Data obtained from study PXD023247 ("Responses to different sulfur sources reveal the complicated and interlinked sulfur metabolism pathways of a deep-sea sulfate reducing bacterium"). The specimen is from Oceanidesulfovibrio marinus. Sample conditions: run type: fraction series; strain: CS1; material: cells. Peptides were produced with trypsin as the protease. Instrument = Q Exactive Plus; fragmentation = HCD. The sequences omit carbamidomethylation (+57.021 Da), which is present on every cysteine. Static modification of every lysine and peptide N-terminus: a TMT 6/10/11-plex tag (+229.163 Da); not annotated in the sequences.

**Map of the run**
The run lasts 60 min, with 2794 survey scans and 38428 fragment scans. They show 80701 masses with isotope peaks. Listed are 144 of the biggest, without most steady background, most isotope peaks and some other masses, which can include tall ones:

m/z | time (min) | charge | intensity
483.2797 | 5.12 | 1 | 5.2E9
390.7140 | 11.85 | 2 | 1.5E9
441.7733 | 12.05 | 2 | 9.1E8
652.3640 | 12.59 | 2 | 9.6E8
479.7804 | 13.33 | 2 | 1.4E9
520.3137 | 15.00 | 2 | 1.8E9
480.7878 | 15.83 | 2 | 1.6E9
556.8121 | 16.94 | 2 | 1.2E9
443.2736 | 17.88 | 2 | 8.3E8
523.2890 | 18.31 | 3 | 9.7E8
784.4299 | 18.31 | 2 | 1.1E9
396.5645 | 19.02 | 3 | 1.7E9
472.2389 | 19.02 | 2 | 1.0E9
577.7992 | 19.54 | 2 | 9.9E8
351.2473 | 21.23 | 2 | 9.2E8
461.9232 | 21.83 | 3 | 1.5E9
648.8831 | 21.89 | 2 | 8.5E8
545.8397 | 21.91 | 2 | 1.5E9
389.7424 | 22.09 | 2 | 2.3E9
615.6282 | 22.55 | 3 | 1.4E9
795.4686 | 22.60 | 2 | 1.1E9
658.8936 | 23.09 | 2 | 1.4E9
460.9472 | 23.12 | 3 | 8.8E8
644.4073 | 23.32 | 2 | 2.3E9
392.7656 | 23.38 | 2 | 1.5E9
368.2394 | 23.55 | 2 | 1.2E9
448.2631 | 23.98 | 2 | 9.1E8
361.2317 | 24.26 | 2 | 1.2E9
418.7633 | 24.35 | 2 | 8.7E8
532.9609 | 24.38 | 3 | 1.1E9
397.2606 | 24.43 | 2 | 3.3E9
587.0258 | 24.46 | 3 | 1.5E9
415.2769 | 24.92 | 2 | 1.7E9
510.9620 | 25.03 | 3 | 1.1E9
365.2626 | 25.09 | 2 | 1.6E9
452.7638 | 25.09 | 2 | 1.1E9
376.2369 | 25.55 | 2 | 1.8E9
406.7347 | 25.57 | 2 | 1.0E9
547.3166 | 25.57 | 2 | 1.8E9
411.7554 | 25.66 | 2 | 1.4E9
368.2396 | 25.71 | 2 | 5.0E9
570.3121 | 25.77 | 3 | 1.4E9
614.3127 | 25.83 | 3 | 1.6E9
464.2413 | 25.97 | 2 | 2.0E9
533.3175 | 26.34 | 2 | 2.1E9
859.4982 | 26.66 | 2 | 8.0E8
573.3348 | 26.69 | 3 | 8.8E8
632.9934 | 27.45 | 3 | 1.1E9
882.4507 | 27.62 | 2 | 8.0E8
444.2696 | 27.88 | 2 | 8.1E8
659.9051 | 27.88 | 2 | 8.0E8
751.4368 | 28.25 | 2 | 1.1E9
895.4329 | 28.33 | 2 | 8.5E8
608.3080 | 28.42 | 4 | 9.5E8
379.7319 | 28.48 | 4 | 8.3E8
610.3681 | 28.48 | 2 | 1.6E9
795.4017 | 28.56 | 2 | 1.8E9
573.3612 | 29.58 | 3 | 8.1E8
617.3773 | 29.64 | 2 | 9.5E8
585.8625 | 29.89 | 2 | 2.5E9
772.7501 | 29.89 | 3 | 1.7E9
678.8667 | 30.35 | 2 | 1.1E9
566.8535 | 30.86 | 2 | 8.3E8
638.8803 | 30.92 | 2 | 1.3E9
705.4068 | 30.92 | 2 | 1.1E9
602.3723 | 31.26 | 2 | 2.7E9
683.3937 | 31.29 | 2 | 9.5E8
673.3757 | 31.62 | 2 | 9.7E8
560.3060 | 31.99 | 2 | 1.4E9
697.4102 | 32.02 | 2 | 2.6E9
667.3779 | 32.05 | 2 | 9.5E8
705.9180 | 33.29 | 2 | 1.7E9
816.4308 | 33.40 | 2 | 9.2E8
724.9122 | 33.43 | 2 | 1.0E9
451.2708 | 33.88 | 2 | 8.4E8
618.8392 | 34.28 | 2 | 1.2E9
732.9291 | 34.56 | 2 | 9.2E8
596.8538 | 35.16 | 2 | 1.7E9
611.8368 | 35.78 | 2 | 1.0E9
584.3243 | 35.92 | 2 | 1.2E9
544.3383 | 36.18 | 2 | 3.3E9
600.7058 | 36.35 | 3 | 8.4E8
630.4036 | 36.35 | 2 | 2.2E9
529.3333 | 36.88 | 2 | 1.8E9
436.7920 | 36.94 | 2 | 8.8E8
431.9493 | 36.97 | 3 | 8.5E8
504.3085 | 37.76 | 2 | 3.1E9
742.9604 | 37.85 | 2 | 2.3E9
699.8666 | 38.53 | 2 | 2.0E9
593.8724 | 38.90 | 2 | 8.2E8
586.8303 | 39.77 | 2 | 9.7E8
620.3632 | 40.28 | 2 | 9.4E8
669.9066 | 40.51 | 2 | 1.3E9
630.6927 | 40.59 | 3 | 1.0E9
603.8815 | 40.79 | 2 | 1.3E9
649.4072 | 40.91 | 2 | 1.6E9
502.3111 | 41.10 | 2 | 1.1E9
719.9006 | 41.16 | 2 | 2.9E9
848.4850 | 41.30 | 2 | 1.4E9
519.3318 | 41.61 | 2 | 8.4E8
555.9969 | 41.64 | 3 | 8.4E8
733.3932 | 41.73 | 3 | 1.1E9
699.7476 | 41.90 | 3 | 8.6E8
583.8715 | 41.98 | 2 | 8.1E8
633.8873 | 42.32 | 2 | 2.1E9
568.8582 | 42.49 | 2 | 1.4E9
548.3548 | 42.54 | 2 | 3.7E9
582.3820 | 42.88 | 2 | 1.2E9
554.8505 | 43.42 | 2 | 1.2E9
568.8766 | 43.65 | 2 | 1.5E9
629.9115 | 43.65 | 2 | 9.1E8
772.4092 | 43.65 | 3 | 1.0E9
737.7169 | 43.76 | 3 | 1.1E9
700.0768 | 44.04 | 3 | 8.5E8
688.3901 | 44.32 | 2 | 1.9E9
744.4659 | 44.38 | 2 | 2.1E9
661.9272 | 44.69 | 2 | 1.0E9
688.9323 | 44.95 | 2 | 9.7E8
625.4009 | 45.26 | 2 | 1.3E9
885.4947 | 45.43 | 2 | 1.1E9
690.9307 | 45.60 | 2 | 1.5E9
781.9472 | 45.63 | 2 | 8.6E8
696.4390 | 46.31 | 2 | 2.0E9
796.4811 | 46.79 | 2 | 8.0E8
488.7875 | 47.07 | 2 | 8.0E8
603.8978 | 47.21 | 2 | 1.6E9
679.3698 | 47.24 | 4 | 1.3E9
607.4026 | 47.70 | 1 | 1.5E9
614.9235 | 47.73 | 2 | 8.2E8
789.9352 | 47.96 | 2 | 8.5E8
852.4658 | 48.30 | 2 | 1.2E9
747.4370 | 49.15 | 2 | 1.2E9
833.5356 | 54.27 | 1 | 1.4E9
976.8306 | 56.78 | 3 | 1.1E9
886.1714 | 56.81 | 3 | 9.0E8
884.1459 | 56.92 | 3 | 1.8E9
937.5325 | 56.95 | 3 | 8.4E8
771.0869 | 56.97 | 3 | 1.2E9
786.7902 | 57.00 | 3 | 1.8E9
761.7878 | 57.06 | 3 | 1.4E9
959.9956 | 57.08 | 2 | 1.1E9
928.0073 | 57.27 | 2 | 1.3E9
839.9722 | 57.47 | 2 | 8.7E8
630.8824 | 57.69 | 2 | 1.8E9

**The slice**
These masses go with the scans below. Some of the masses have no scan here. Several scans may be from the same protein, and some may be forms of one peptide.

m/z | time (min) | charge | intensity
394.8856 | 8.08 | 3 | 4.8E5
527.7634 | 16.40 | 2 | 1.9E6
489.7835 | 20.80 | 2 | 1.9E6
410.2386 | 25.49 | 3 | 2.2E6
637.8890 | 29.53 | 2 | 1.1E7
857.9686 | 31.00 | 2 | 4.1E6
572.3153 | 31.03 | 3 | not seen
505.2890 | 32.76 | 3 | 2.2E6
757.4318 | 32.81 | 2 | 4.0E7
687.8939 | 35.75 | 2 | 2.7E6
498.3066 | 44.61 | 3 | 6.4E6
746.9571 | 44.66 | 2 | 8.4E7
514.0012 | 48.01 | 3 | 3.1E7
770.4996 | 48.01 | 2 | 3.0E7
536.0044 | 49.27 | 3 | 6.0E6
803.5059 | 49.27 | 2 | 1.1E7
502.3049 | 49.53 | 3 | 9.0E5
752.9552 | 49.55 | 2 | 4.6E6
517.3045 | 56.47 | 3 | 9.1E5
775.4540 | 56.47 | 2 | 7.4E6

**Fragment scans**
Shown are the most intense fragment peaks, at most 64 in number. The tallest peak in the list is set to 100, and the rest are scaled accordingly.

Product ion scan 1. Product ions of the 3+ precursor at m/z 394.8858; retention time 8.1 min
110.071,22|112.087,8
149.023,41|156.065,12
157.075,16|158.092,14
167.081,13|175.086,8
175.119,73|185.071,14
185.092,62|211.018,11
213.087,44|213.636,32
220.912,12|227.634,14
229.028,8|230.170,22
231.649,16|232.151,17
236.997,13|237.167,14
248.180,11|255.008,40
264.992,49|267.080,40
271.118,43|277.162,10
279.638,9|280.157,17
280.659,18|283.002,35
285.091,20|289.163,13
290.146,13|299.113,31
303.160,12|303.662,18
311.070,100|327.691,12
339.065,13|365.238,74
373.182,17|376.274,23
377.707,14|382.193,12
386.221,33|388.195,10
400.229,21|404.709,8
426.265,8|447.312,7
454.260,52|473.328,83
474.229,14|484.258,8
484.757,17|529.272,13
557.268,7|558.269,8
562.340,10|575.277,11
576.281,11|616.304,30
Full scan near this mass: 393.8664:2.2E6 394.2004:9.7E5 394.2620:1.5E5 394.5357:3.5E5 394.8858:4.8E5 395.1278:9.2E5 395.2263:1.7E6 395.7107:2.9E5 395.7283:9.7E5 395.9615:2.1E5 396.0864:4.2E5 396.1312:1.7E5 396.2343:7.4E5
Match: SHLSEAGPR, probability 0.98
Identified fragments:
mz,ion
110.07,immonium H
112.09,immonium R-NH3
158.09,y1-NH3
175.12,y1
227.63,b2 2+
230.17,whole tag
327.69,b4 2+
400.23,y4
426.27,a2
454.26,b2
529.27,y5
616.30,y6

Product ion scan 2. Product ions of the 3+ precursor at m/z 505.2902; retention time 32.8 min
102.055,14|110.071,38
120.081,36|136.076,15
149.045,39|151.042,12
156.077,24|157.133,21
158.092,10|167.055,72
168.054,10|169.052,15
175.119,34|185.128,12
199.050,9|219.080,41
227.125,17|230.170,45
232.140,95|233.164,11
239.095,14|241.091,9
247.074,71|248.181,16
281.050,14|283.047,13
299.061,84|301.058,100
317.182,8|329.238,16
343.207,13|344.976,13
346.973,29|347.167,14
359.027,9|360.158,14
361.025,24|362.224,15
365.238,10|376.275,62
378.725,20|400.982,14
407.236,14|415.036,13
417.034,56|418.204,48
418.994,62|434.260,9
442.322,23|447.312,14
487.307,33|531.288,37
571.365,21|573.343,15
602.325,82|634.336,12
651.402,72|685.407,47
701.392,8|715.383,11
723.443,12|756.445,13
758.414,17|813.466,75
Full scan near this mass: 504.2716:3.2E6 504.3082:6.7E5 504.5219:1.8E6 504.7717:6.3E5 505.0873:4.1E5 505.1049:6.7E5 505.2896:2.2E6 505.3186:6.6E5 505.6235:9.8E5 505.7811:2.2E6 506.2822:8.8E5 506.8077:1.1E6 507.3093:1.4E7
Match: VIENAGVAIADGR, probability 0.99
Identified fragments:
mz,ion
102.06,immonium E
158.09,y1-NH3
175.12,y1
230.17,whole tag
232.14,y2
329.24,b1
347.17,y3
418.20,y4
442.32,b2
531.29,y5
571.37,b3
602.33,y6
685.41,b4
701.39,y7
756.45,b5
758.41,y8
813.47,b6

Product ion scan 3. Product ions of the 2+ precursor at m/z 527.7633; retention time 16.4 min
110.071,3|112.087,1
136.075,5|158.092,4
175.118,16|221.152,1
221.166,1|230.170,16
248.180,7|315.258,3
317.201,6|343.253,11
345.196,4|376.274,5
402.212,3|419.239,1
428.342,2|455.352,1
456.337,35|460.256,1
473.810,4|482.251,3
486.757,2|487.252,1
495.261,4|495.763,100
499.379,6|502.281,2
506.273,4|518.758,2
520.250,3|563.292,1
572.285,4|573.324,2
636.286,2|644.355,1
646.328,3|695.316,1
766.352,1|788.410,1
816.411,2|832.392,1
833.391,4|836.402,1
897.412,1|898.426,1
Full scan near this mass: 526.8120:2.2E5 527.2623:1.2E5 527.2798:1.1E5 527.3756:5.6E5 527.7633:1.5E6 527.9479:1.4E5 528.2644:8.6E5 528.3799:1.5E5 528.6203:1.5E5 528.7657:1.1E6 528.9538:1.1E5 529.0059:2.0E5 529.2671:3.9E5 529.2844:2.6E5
Match: DM[+15.9949]GSPFR, probability 0.90
Identified fragments:
mz,ion
112.09,immonium R-NH3
158.09,y1-NH3
175.12,y1
230.17,whole tag
317.20,a1
345.20,b1
402.21,y3-NH3
419.24,y3
495.76,precursor-CH4SO 2+
506.27,y4
518.76,precursor-H2O 2+
563.29,y5
572.29,b4-CH4SO
636.29,b4
646.33,y6-CH4SO
816.41,b6-CH4SO

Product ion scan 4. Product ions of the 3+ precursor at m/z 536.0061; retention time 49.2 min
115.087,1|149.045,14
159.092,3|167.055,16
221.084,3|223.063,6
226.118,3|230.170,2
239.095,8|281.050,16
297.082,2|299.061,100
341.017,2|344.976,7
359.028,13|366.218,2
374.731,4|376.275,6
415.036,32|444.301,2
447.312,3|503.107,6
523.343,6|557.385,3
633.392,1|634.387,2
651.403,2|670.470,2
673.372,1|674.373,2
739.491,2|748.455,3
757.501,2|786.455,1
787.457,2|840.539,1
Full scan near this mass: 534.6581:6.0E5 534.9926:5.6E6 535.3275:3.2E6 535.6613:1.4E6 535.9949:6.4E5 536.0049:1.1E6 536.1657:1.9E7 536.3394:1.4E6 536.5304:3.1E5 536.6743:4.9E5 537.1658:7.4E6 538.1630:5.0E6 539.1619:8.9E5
Match: ITILSTPQFK, probability 0.90
Identified fragments:
mz,ion
230.17,whole tag
366.22,y4-NH3 2+
374.73,y4 2+
376.28,y1
444.30,b2
523.34,y2
557.39,b3
633.39,y3-H2O
651.40,y3
670.47,b4
739.49,b5-H2O
748.46,y4
757.50,b5
840.54,b6-H2O

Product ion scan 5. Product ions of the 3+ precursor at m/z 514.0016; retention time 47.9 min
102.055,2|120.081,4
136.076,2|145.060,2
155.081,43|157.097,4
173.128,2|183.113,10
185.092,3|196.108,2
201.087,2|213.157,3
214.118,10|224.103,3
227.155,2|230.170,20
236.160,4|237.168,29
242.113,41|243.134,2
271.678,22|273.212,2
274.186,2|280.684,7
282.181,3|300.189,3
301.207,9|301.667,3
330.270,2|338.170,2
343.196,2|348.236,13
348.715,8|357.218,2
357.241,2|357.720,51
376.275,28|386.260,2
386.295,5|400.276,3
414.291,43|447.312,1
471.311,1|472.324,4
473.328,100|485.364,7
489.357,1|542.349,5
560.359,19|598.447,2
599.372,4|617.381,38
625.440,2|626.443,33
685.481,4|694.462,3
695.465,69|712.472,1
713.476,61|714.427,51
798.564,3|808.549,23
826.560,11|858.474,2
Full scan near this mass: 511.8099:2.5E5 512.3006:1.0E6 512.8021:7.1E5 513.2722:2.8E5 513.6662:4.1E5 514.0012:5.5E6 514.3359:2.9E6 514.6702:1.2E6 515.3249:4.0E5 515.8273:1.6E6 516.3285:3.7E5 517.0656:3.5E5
Match: AIVLSLPGSPK, probability 0.99
Identified fragments:
mz,ion
145.06,internal GS
155.08,internal PG
157.10,internal SP-CO
185.09,internal SP
213.16,internal IV
224.10,internal PGS-H2O
230.17,whole tag
237.17,y2 2+
242.11,internal PGS
271.68,y3-H2O 2+
273.21,a1
280.68,y3 2+
300.19,y4-H2O 2+
301.21,b1
348.72,y5-H2O 2+
357.72,y5 2+
376.28,y1
386.30,a2
414.29,b2
473.33,y2
485.36,a3
542.35,y3-H2O
560.36,y3
598.45,a4
599.37,y4-H2O
617.38,y4
626.44,b4
685.48,a5
695.47,b5-H2O
713.48,b5
714.43,y5
798.56,a6
808.55,b6-H2O
826.56,b6

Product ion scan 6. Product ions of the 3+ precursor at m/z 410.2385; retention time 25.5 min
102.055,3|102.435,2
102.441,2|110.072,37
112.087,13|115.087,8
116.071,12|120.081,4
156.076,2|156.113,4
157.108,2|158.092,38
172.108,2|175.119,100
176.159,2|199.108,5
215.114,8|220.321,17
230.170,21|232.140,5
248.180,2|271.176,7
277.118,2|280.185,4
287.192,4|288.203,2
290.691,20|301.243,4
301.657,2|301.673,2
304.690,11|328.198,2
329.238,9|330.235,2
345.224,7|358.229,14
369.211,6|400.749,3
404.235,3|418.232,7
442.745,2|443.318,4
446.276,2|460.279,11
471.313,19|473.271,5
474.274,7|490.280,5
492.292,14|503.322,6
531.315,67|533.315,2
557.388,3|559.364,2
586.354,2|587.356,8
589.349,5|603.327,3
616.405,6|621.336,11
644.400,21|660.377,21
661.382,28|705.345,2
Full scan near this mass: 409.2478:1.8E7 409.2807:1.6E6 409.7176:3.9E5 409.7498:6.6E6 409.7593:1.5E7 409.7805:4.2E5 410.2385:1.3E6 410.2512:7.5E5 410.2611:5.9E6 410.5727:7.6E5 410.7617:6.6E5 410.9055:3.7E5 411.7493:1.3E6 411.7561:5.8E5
Match: QLHEFLGR, probability 0.99
Identified fragments:
mz,ion
102.06,immonium E
110.07,immonium H
112.09,immonium R-NH3
120.08,immonium F
157.11,y1-H2O
158.09,y1-NH3
175.12,y1
215.11,y2-NH3
230.17,whole tag
232.14,y2
277.12,internal EF
304.69,b3 2+
328.20,y3-NH3
330.24,a1
345.22,y3
358.23,b1
369.21,b4 2+
404.24,precursor-H2O 3+
442.75,b5 2+
443.32,a2
471.31,b2
490.28,b6-H2O 2+
492.29,y4
603.33,y5-H2O
621.34,y5

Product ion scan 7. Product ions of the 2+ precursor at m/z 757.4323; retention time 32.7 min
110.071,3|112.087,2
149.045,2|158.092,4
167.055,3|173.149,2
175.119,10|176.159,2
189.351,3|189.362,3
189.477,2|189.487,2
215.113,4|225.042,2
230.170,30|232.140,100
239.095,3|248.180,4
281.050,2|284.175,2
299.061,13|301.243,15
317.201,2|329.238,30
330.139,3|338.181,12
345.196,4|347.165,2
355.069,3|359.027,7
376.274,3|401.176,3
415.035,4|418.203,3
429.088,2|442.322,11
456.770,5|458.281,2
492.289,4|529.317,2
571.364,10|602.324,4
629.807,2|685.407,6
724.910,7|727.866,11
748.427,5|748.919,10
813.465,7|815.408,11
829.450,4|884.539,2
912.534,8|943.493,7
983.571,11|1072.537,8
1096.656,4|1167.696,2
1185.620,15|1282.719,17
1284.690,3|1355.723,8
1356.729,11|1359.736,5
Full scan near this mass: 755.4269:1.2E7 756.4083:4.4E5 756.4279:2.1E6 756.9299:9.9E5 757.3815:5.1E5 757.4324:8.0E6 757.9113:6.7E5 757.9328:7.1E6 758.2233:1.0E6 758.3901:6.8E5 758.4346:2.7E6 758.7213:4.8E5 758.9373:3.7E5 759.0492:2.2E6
The same neutral mass as scan 2, in a different charge state and at about the same time. The peaks in common include scan 2's b3, b4, b6, y1, y2, y3, y4 and y6.
Match: VIENAGVAIADGR, probability 0.99
Identified fragments:
mz,ion
112.09,immonium R-NH3
158.09,y1-NH3
175.12,y1
215.11,y2-NH3
230.17,whole tag
232.14,y2
301.24,a1
329.24,b1
330.14,y3-NH3
347.17,y3
401.18,y4-NH3
418.20,y4
442.32,b2
571.36,b3
602.32,y6
685.41,b4
748.43,precursor-H2O 2+
748.92,precursor-NH3 2+
813.47,b6
829.45,y9
884.54,a7
912.53,b7
943.49,y10
983.57,b8
1072.54,y11
1096.66,b9
1167.70,b10
1185.62,y12
1282.72,b11

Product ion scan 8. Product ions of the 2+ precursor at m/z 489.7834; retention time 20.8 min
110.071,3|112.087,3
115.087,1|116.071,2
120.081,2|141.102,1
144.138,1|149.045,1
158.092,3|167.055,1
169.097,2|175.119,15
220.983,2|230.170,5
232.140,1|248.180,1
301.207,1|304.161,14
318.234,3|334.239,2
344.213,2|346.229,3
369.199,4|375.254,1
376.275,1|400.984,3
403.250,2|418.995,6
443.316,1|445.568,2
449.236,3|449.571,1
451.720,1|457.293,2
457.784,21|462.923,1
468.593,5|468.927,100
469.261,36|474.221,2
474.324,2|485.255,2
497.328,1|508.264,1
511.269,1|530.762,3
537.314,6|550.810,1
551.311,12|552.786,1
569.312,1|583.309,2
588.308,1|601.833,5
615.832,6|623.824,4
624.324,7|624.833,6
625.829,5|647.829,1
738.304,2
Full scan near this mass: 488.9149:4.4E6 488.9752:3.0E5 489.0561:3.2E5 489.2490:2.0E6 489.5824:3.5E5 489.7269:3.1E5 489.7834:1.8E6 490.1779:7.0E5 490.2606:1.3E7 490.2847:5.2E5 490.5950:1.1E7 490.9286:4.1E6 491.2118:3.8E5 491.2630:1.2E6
Match: unidentified

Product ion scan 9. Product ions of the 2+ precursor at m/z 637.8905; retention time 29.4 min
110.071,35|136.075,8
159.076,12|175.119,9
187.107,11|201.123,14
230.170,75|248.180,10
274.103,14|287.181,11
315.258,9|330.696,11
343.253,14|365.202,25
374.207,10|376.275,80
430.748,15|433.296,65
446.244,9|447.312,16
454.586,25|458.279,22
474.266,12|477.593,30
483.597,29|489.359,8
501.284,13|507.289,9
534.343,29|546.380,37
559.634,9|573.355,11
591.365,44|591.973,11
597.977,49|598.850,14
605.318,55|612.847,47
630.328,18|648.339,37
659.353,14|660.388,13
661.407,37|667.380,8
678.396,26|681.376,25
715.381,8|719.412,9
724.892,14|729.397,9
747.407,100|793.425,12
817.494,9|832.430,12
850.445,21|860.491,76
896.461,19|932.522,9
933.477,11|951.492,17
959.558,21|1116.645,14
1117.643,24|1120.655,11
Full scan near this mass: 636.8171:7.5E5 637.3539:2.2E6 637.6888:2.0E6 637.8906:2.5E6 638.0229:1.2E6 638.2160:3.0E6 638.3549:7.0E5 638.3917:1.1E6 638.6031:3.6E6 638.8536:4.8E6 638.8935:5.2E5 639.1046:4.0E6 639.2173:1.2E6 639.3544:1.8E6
Match: LDEQLAK, probability 0.85
Identified fragments:
mz,ion
230.17,whole tag
315.26,a1
343.25,b1
376.28,y1
447.31,y2
458.28,b2
715.38,b4
817.49,y5
932.52,y6
Apparently also in the isolation window: TDTTVLVTGDSGTGK (3+, m/z 637.35): y2 433.30, b2 446.24, y3 534.34, y4 591.37, b4 648.34, y5 678.40, b5 747.41, y6 793.43, y7 850.45, b6 860.49, y8 951.49, b7 959.56

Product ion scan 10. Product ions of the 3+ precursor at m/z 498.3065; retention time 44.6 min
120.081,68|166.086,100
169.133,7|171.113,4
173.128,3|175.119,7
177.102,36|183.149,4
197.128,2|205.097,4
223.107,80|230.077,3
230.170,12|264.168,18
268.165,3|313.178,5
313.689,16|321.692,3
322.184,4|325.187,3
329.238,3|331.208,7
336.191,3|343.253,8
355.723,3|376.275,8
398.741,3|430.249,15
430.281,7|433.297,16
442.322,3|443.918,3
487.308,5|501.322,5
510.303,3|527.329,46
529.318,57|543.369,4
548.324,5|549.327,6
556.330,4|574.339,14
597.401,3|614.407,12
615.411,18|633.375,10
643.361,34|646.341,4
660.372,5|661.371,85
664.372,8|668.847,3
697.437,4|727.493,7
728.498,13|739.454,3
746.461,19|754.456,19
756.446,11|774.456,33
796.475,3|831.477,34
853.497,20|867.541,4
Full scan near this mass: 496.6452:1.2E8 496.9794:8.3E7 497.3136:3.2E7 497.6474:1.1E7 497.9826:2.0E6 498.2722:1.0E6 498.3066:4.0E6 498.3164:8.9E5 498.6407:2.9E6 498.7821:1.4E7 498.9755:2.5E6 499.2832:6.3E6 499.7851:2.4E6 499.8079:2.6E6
Match: AEVPLGGLPVGVR, probability 0.99
Identified fragments:
mz,ion
175.12,y1
230.17,whole tag
264.17,y5 2+
268.17,internal PLG
325.19,internal PLGG
331.21,y3
430.25,b2
430.28,y4
501.32,a3
510.30,y5-NH3
527.33,y5
529.32,b3
697.44,y7
739.45,b5
754.46,y8
796.48,b6
853.50,b7
867.54,y9

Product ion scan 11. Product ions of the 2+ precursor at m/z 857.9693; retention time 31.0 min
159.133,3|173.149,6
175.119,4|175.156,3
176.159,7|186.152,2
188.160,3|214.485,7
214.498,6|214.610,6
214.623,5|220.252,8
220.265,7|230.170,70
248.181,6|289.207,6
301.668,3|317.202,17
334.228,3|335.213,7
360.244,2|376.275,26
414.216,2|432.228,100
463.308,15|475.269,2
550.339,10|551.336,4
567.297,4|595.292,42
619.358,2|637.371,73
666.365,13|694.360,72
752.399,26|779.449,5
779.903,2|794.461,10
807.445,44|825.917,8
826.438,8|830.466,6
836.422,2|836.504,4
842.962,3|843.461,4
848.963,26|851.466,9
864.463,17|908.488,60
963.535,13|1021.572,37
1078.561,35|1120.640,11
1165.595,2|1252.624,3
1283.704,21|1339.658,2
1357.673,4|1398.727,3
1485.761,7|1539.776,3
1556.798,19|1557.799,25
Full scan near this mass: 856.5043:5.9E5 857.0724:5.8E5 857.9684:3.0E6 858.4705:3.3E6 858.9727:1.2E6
Match: SDYVIGVDSSSK, probability 0.99
Identified fragments:
mz,ion
230.17,whole tag
289.21,a1
317.20,b1
376.28,y1
414.22,b2-H2O
432.23,b2
463.31,y2
550.34,y3
567.30,a3
595.29,b3
619.36,y4-H2O
637.37,y4
666.37,a4
694.36,b4
752.40,y5
779.45,a5
807.45,b5
848.96,precursor-H2O 2+
851.47,y6
864.46,b6
908.49,y7
963.54,b7
1021.57,y8
1078.56,b8
1120.64,y9
1165.60,b9
1252.62,b10
1283.70,y10
1339.66,b11
1398.73,y11

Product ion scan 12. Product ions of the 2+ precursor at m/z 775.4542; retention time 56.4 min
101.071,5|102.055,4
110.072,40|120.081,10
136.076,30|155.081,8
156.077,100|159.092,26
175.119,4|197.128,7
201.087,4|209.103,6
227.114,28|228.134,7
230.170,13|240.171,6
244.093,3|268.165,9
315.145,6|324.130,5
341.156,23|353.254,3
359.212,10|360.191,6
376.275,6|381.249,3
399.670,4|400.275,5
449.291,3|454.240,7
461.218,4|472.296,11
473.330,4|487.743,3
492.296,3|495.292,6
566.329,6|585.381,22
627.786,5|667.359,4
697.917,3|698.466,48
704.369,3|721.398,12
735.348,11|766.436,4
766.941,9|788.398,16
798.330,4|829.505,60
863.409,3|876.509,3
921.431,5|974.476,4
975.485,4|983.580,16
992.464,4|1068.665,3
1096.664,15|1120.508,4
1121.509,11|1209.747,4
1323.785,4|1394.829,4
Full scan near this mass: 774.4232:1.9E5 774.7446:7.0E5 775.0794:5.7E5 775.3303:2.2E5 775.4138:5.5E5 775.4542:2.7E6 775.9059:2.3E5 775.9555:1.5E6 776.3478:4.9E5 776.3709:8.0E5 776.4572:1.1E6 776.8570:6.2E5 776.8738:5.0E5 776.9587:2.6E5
Match: ELLLMPGLINAH, probability 0.99
Identified fragments:
mz,ion
102.06,immonium E
110.07,immonium H
155.08,internal PG
156.08,y1
209.10,y2-H2O
227.11,y2
228.13,internal IN
230.17,whole tag
268.17,internal PGL
324.13,y3-NH3
341.16,y3
359.21,b1
381.25,internal PGLI
454.24,y4
472.30,b2
495.29,internal PGLIN
566.33,internal PGLINA
585.38,b3
698.47,b4
704.37,y7-NH3
721.40,y7
766.94,precursor-NH3 2+
829.51,b5
983.58,b7
1068.67,a8
1096.66,b8
1209.75,b9
1323.79,b10
1394.83,b11

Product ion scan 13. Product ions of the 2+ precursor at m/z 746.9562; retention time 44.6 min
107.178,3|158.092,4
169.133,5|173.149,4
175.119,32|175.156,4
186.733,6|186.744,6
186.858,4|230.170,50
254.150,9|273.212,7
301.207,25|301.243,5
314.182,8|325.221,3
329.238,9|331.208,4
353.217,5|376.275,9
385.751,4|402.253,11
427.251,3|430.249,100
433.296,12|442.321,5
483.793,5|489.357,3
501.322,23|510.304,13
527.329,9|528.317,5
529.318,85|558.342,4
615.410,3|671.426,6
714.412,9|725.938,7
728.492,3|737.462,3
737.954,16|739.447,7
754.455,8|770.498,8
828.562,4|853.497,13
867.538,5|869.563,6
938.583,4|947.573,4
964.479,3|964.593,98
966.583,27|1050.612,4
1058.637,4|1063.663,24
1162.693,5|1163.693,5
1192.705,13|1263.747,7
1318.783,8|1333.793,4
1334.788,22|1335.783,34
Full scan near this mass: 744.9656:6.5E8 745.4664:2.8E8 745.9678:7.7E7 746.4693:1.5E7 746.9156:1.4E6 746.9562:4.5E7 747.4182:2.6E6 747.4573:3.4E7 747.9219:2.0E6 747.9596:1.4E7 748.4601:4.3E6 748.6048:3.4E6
Same neutral mass as scan 10, in a different charge state and at about the same time. Recurring here: scan 10's b3, b5, b7, y1, y3, y5, y8 and y9.
Match: AEVPLGGLPVGVR, probability 0.99
Identified fragments:
mz,ion
158.09,y1-NH3
175.12,y1
230.17,whole tag
254.15,internal PVG
273.21,a1
301.21,b1
314.18,y3-NH3
331.21,y3
353.22,internal PVGV
402.25,a2
430.25,b2
501.32,a3
510.30,y5-NH3
527.33,y5
529.32,b3
737.95,precursor-H2O 2+
739.45,b5
754.46,y8
853.50,b7
867.54,y9
938.58,a8
947.57,y10-NH3
964.59,y10
966.58,b8
1063.66,y11
1162.69,b10
1163.69,b10 isotope
1192.71,y12
1318.78,b12

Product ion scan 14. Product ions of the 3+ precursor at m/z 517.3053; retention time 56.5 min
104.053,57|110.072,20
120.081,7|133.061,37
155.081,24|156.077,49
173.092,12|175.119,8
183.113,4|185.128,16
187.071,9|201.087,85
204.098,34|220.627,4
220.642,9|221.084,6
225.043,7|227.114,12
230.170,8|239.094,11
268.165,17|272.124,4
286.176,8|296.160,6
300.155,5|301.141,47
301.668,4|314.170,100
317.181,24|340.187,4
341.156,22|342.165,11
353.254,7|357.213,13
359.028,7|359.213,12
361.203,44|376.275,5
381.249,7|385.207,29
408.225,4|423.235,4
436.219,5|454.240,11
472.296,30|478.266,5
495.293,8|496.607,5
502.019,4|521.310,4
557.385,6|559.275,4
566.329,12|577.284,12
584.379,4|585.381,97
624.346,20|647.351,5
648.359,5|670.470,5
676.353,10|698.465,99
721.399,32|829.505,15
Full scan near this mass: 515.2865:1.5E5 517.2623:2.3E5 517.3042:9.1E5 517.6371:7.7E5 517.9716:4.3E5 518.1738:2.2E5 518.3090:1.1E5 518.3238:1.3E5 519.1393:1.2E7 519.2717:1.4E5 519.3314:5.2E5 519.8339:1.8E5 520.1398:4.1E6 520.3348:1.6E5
Same neutral mass as scan 12, in a different charge state and at about the same time. Recurring here: that scan's b3, b4, b5, y1, y2, y3, y4 and y7.
Match: ELLLMPGLINAH, probability 0.99
Identified fragments:
mz,ion
104.05,immonium M
110.07,immonium H
155.08,internal PG
156.08,y1
227.11,y2
230.17,whole tag
268.17,internal PGL
341.16,y3
359.21,b1
361.20,y7 2+
381.25,internal PGLI
454.24,y4
472.30,b2
495.29,internal PGLIN
557.39,a3
566.33,internal PGLINA
585.38,b3
624.35,y6
670.47,a4
698.47,b4
721.40,y7
829.51,b5

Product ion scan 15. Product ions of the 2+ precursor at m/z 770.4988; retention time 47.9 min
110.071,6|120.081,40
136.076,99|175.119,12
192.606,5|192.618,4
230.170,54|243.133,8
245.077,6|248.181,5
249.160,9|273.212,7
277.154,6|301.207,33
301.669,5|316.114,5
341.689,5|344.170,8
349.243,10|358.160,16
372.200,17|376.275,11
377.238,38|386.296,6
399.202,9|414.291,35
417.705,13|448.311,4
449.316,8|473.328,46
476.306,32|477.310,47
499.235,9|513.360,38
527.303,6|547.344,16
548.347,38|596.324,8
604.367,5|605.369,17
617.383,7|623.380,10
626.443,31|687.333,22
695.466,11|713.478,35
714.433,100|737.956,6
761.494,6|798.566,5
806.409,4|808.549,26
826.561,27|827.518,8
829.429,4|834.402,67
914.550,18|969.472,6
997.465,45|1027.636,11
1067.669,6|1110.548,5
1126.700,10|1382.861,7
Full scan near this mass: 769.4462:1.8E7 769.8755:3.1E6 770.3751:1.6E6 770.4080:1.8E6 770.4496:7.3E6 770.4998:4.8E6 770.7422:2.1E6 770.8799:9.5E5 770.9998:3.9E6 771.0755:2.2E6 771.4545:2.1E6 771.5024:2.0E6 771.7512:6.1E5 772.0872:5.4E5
The same neutral mass as scan 5, at another charge and at about the same time. Shared peaks include scan 5's b2, b4, b5, b6, y1, y2, y4 and y5.
Match: AIVLSLPGSPK, probability 0.99
Identified fragments:
mz,ion
230.17,whole tag
273.21,a1
301.21,b1
376.28,y1
386.30,a2
414.29,b2
473.33,y2
513.36,b3
617.38,y4
626.44,b4
695.47,b5-H2O
713.48,b5
714.43,y5
761.49,precursor-H2O 2+
798.57,a6
808.55,b6-H2O
826.56,b6
827.52,y6
914.55,y7
1027.64,y8
1067.67,b9
1126.70,y9

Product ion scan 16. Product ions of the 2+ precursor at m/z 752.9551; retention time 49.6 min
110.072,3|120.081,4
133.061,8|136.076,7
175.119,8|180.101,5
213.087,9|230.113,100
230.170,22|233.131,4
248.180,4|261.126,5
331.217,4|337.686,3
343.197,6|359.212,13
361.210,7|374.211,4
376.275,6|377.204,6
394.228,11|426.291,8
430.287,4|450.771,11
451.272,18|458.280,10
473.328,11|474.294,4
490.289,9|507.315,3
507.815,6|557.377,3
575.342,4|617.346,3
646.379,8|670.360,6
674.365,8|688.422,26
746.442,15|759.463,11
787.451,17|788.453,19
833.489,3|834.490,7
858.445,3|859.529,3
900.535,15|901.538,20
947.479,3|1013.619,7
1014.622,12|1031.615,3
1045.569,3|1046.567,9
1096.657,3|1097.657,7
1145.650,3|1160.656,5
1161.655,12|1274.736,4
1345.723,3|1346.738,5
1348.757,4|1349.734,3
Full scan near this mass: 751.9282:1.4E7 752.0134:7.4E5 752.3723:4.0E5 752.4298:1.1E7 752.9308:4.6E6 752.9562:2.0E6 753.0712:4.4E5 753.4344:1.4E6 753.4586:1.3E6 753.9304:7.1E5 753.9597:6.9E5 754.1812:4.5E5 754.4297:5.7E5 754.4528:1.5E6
Match: MLTALPLCK, probability 0.90
Identified fragments:
mz,ion
230.17,whole tag
361.21,b1
376.28,y1
474.29,b2
575.34,b3
646.38,b4
746.44,y4
759.46,b5
859.53,y5
1031.62,y7
Apparently also in the isolation window: EVPDFEVGLLR (2+, m/z 751.93): y1 175.12, b2 458.28, y5 557.38, b4 670.36, y7 833.49, y9 1045.57

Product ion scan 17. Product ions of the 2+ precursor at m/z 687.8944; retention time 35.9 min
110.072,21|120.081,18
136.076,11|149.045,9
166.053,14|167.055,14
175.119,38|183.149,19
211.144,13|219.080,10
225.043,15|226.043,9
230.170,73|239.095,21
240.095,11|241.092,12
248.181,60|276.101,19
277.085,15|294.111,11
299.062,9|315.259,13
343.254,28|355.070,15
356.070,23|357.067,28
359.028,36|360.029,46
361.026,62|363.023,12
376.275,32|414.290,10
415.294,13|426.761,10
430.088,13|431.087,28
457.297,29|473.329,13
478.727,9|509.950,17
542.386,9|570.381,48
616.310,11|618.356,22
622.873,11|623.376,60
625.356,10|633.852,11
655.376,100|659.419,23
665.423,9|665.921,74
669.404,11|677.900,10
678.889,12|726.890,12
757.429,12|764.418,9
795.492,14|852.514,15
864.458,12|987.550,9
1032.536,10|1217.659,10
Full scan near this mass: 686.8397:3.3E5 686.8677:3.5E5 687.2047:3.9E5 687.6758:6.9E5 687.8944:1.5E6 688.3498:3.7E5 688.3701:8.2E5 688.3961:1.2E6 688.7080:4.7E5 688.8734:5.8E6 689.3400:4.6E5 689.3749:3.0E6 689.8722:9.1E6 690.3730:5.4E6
Match: ILADN[+0.9840]GLVSSR, probability 0.25
Identified fragments:
mz,ion
175.12,y1
230.17,whole tag
315.26,a1
343.25,b1
618.36,y6
678.89,precursor-H2O 2+
757.43,b5
1032.54,y10

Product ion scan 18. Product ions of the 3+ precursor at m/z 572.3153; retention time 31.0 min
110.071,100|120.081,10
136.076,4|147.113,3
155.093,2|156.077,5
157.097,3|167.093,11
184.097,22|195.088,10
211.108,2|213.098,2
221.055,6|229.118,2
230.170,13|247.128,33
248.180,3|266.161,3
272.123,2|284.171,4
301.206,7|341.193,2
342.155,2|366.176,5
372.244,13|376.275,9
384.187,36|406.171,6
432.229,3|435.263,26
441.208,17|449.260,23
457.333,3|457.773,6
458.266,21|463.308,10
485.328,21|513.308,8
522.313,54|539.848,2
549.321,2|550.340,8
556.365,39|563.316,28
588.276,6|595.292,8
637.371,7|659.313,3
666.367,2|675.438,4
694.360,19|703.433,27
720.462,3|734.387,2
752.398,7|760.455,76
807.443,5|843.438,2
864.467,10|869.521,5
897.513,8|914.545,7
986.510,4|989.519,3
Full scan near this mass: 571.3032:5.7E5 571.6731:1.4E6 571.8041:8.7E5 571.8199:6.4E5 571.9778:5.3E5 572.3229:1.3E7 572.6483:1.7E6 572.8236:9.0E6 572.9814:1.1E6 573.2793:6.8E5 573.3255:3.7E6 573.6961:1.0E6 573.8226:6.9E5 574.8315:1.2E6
Same neutral mass as scan 11, in a different charge state and at about the same time. Shared peaks include that scan's b4, b5, b6, y1, y2, y3, y4 and y5.
Match: SDYVIGVDSSSK, probability 0.90
Identified fragments:
mz,ion
136.08,immonium Y
230.17,whole tag
376.28,y1
432.23,b2
463.31,y2
550.34,y3
595.29,b3
637.37,y4
666.37,a4
694.36,b4
734.39,y5-H2O
752.40,y5
807.44,b5
864.47,b6

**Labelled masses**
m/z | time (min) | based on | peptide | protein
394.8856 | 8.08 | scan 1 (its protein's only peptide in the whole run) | SHLSEAGPR | thpR (rests on one peptide)
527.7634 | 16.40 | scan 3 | DM[+15.9949]GSPFR | sppA
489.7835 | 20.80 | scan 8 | not assigned | -
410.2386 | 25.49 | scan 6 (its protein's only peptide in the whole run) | QLHEFLGR | flhA (rests on one peptide)
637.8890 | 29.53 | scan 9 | LDEQLAK | sppA
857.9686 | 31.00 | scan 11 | SDYVIGVDSSSK | ArsR family transcriptional regulator (A0A6P1ZJZ1)
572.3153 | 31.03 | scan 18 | SDYVIGVDSSSK | ArsR family transcriptional regulator (A0A6P1ZJZ1)
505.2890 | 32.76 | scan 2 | VIENAGVAIADGR | mtaD
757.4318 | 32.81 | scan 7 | VIENAGVAIADGR | mtaD
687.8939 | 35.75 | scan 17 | ILADN[+0.9840]GLVSSR (only a guess) | ArsR family transcriptional regulator (A0A6P1ZJZ1), if the peptide is right
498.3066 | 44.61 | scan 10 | AEVPLGGLPVGVR | Molybdopterin adenylyltransferase (A0ABX6NLZ9)
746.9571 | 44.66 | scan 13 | AEVPLGGLPVGVR | Molybdopterin adenylyltransferase (A0ABX6NLZ9)
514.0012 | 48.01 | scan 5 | AIVLSLPGSPK | Molybdopterin adenylyltransferase (A0ABX6NLZ9)
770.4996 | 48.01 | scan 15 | AIVLSLPGSPK | Molybdopterin adenylyltransferase (A0ABX6NLZ9)
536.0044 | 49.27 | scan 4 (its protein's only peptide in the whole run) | ITILSTPQFK | Uncharacterized protein (A0A6P1ZKR6) (rests on one peptide)
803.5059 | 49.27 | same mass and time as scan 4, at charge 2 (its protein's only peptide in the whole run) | ITILSTPQFK | Uncharacterized protein (A0A6P1ZKR6) (rests on one peptide)
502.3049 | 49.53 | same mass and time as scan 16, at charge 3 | MLTALPLCK | ArsR family transcriptional regulator (A0A6P1ZJZ1)
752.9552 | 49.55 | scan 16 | MLTALPLCK | ArsR family transcriptional regulator (A0A6P1ZJZ1)
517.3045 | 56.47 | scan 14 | ELLLMPGLINAH | mtaD
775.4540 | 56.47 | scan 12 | ELLLMPGLINAH | mtaD

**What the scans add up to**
- Scans 2, 7, 12 and 14: 2 peptides of 5-methylthioadenosine/S-adenosylhomocysteine deaminase (mtaD, A0ABX6NE26). These scans cover residues 24-36 and 60-71 of its 444 residues.
- Scans 3 and 9: 2 peptides of Signal peptide peptidase SppA (sppA, A0ABX6NLN3). These scans cover residues 77-83 and 188-194 of its 330 residues.
- Scans 5, 10, 13 and 15: 2 peptides of Molybdopterin adenylyltransferase (E8L03_08410, A0ABX6NLZ9). These scans cover residues 3-15 and 194-204 of its 234 residues.
- Scans 11, 16 and 18: 2 peptides of ArsR family transcriptional regulator (DQK91_04370, A0A6P1ZJZ1). These scans cover residues 1-9 and 167-178 of its 305 residues. Scan 17 may belong here too.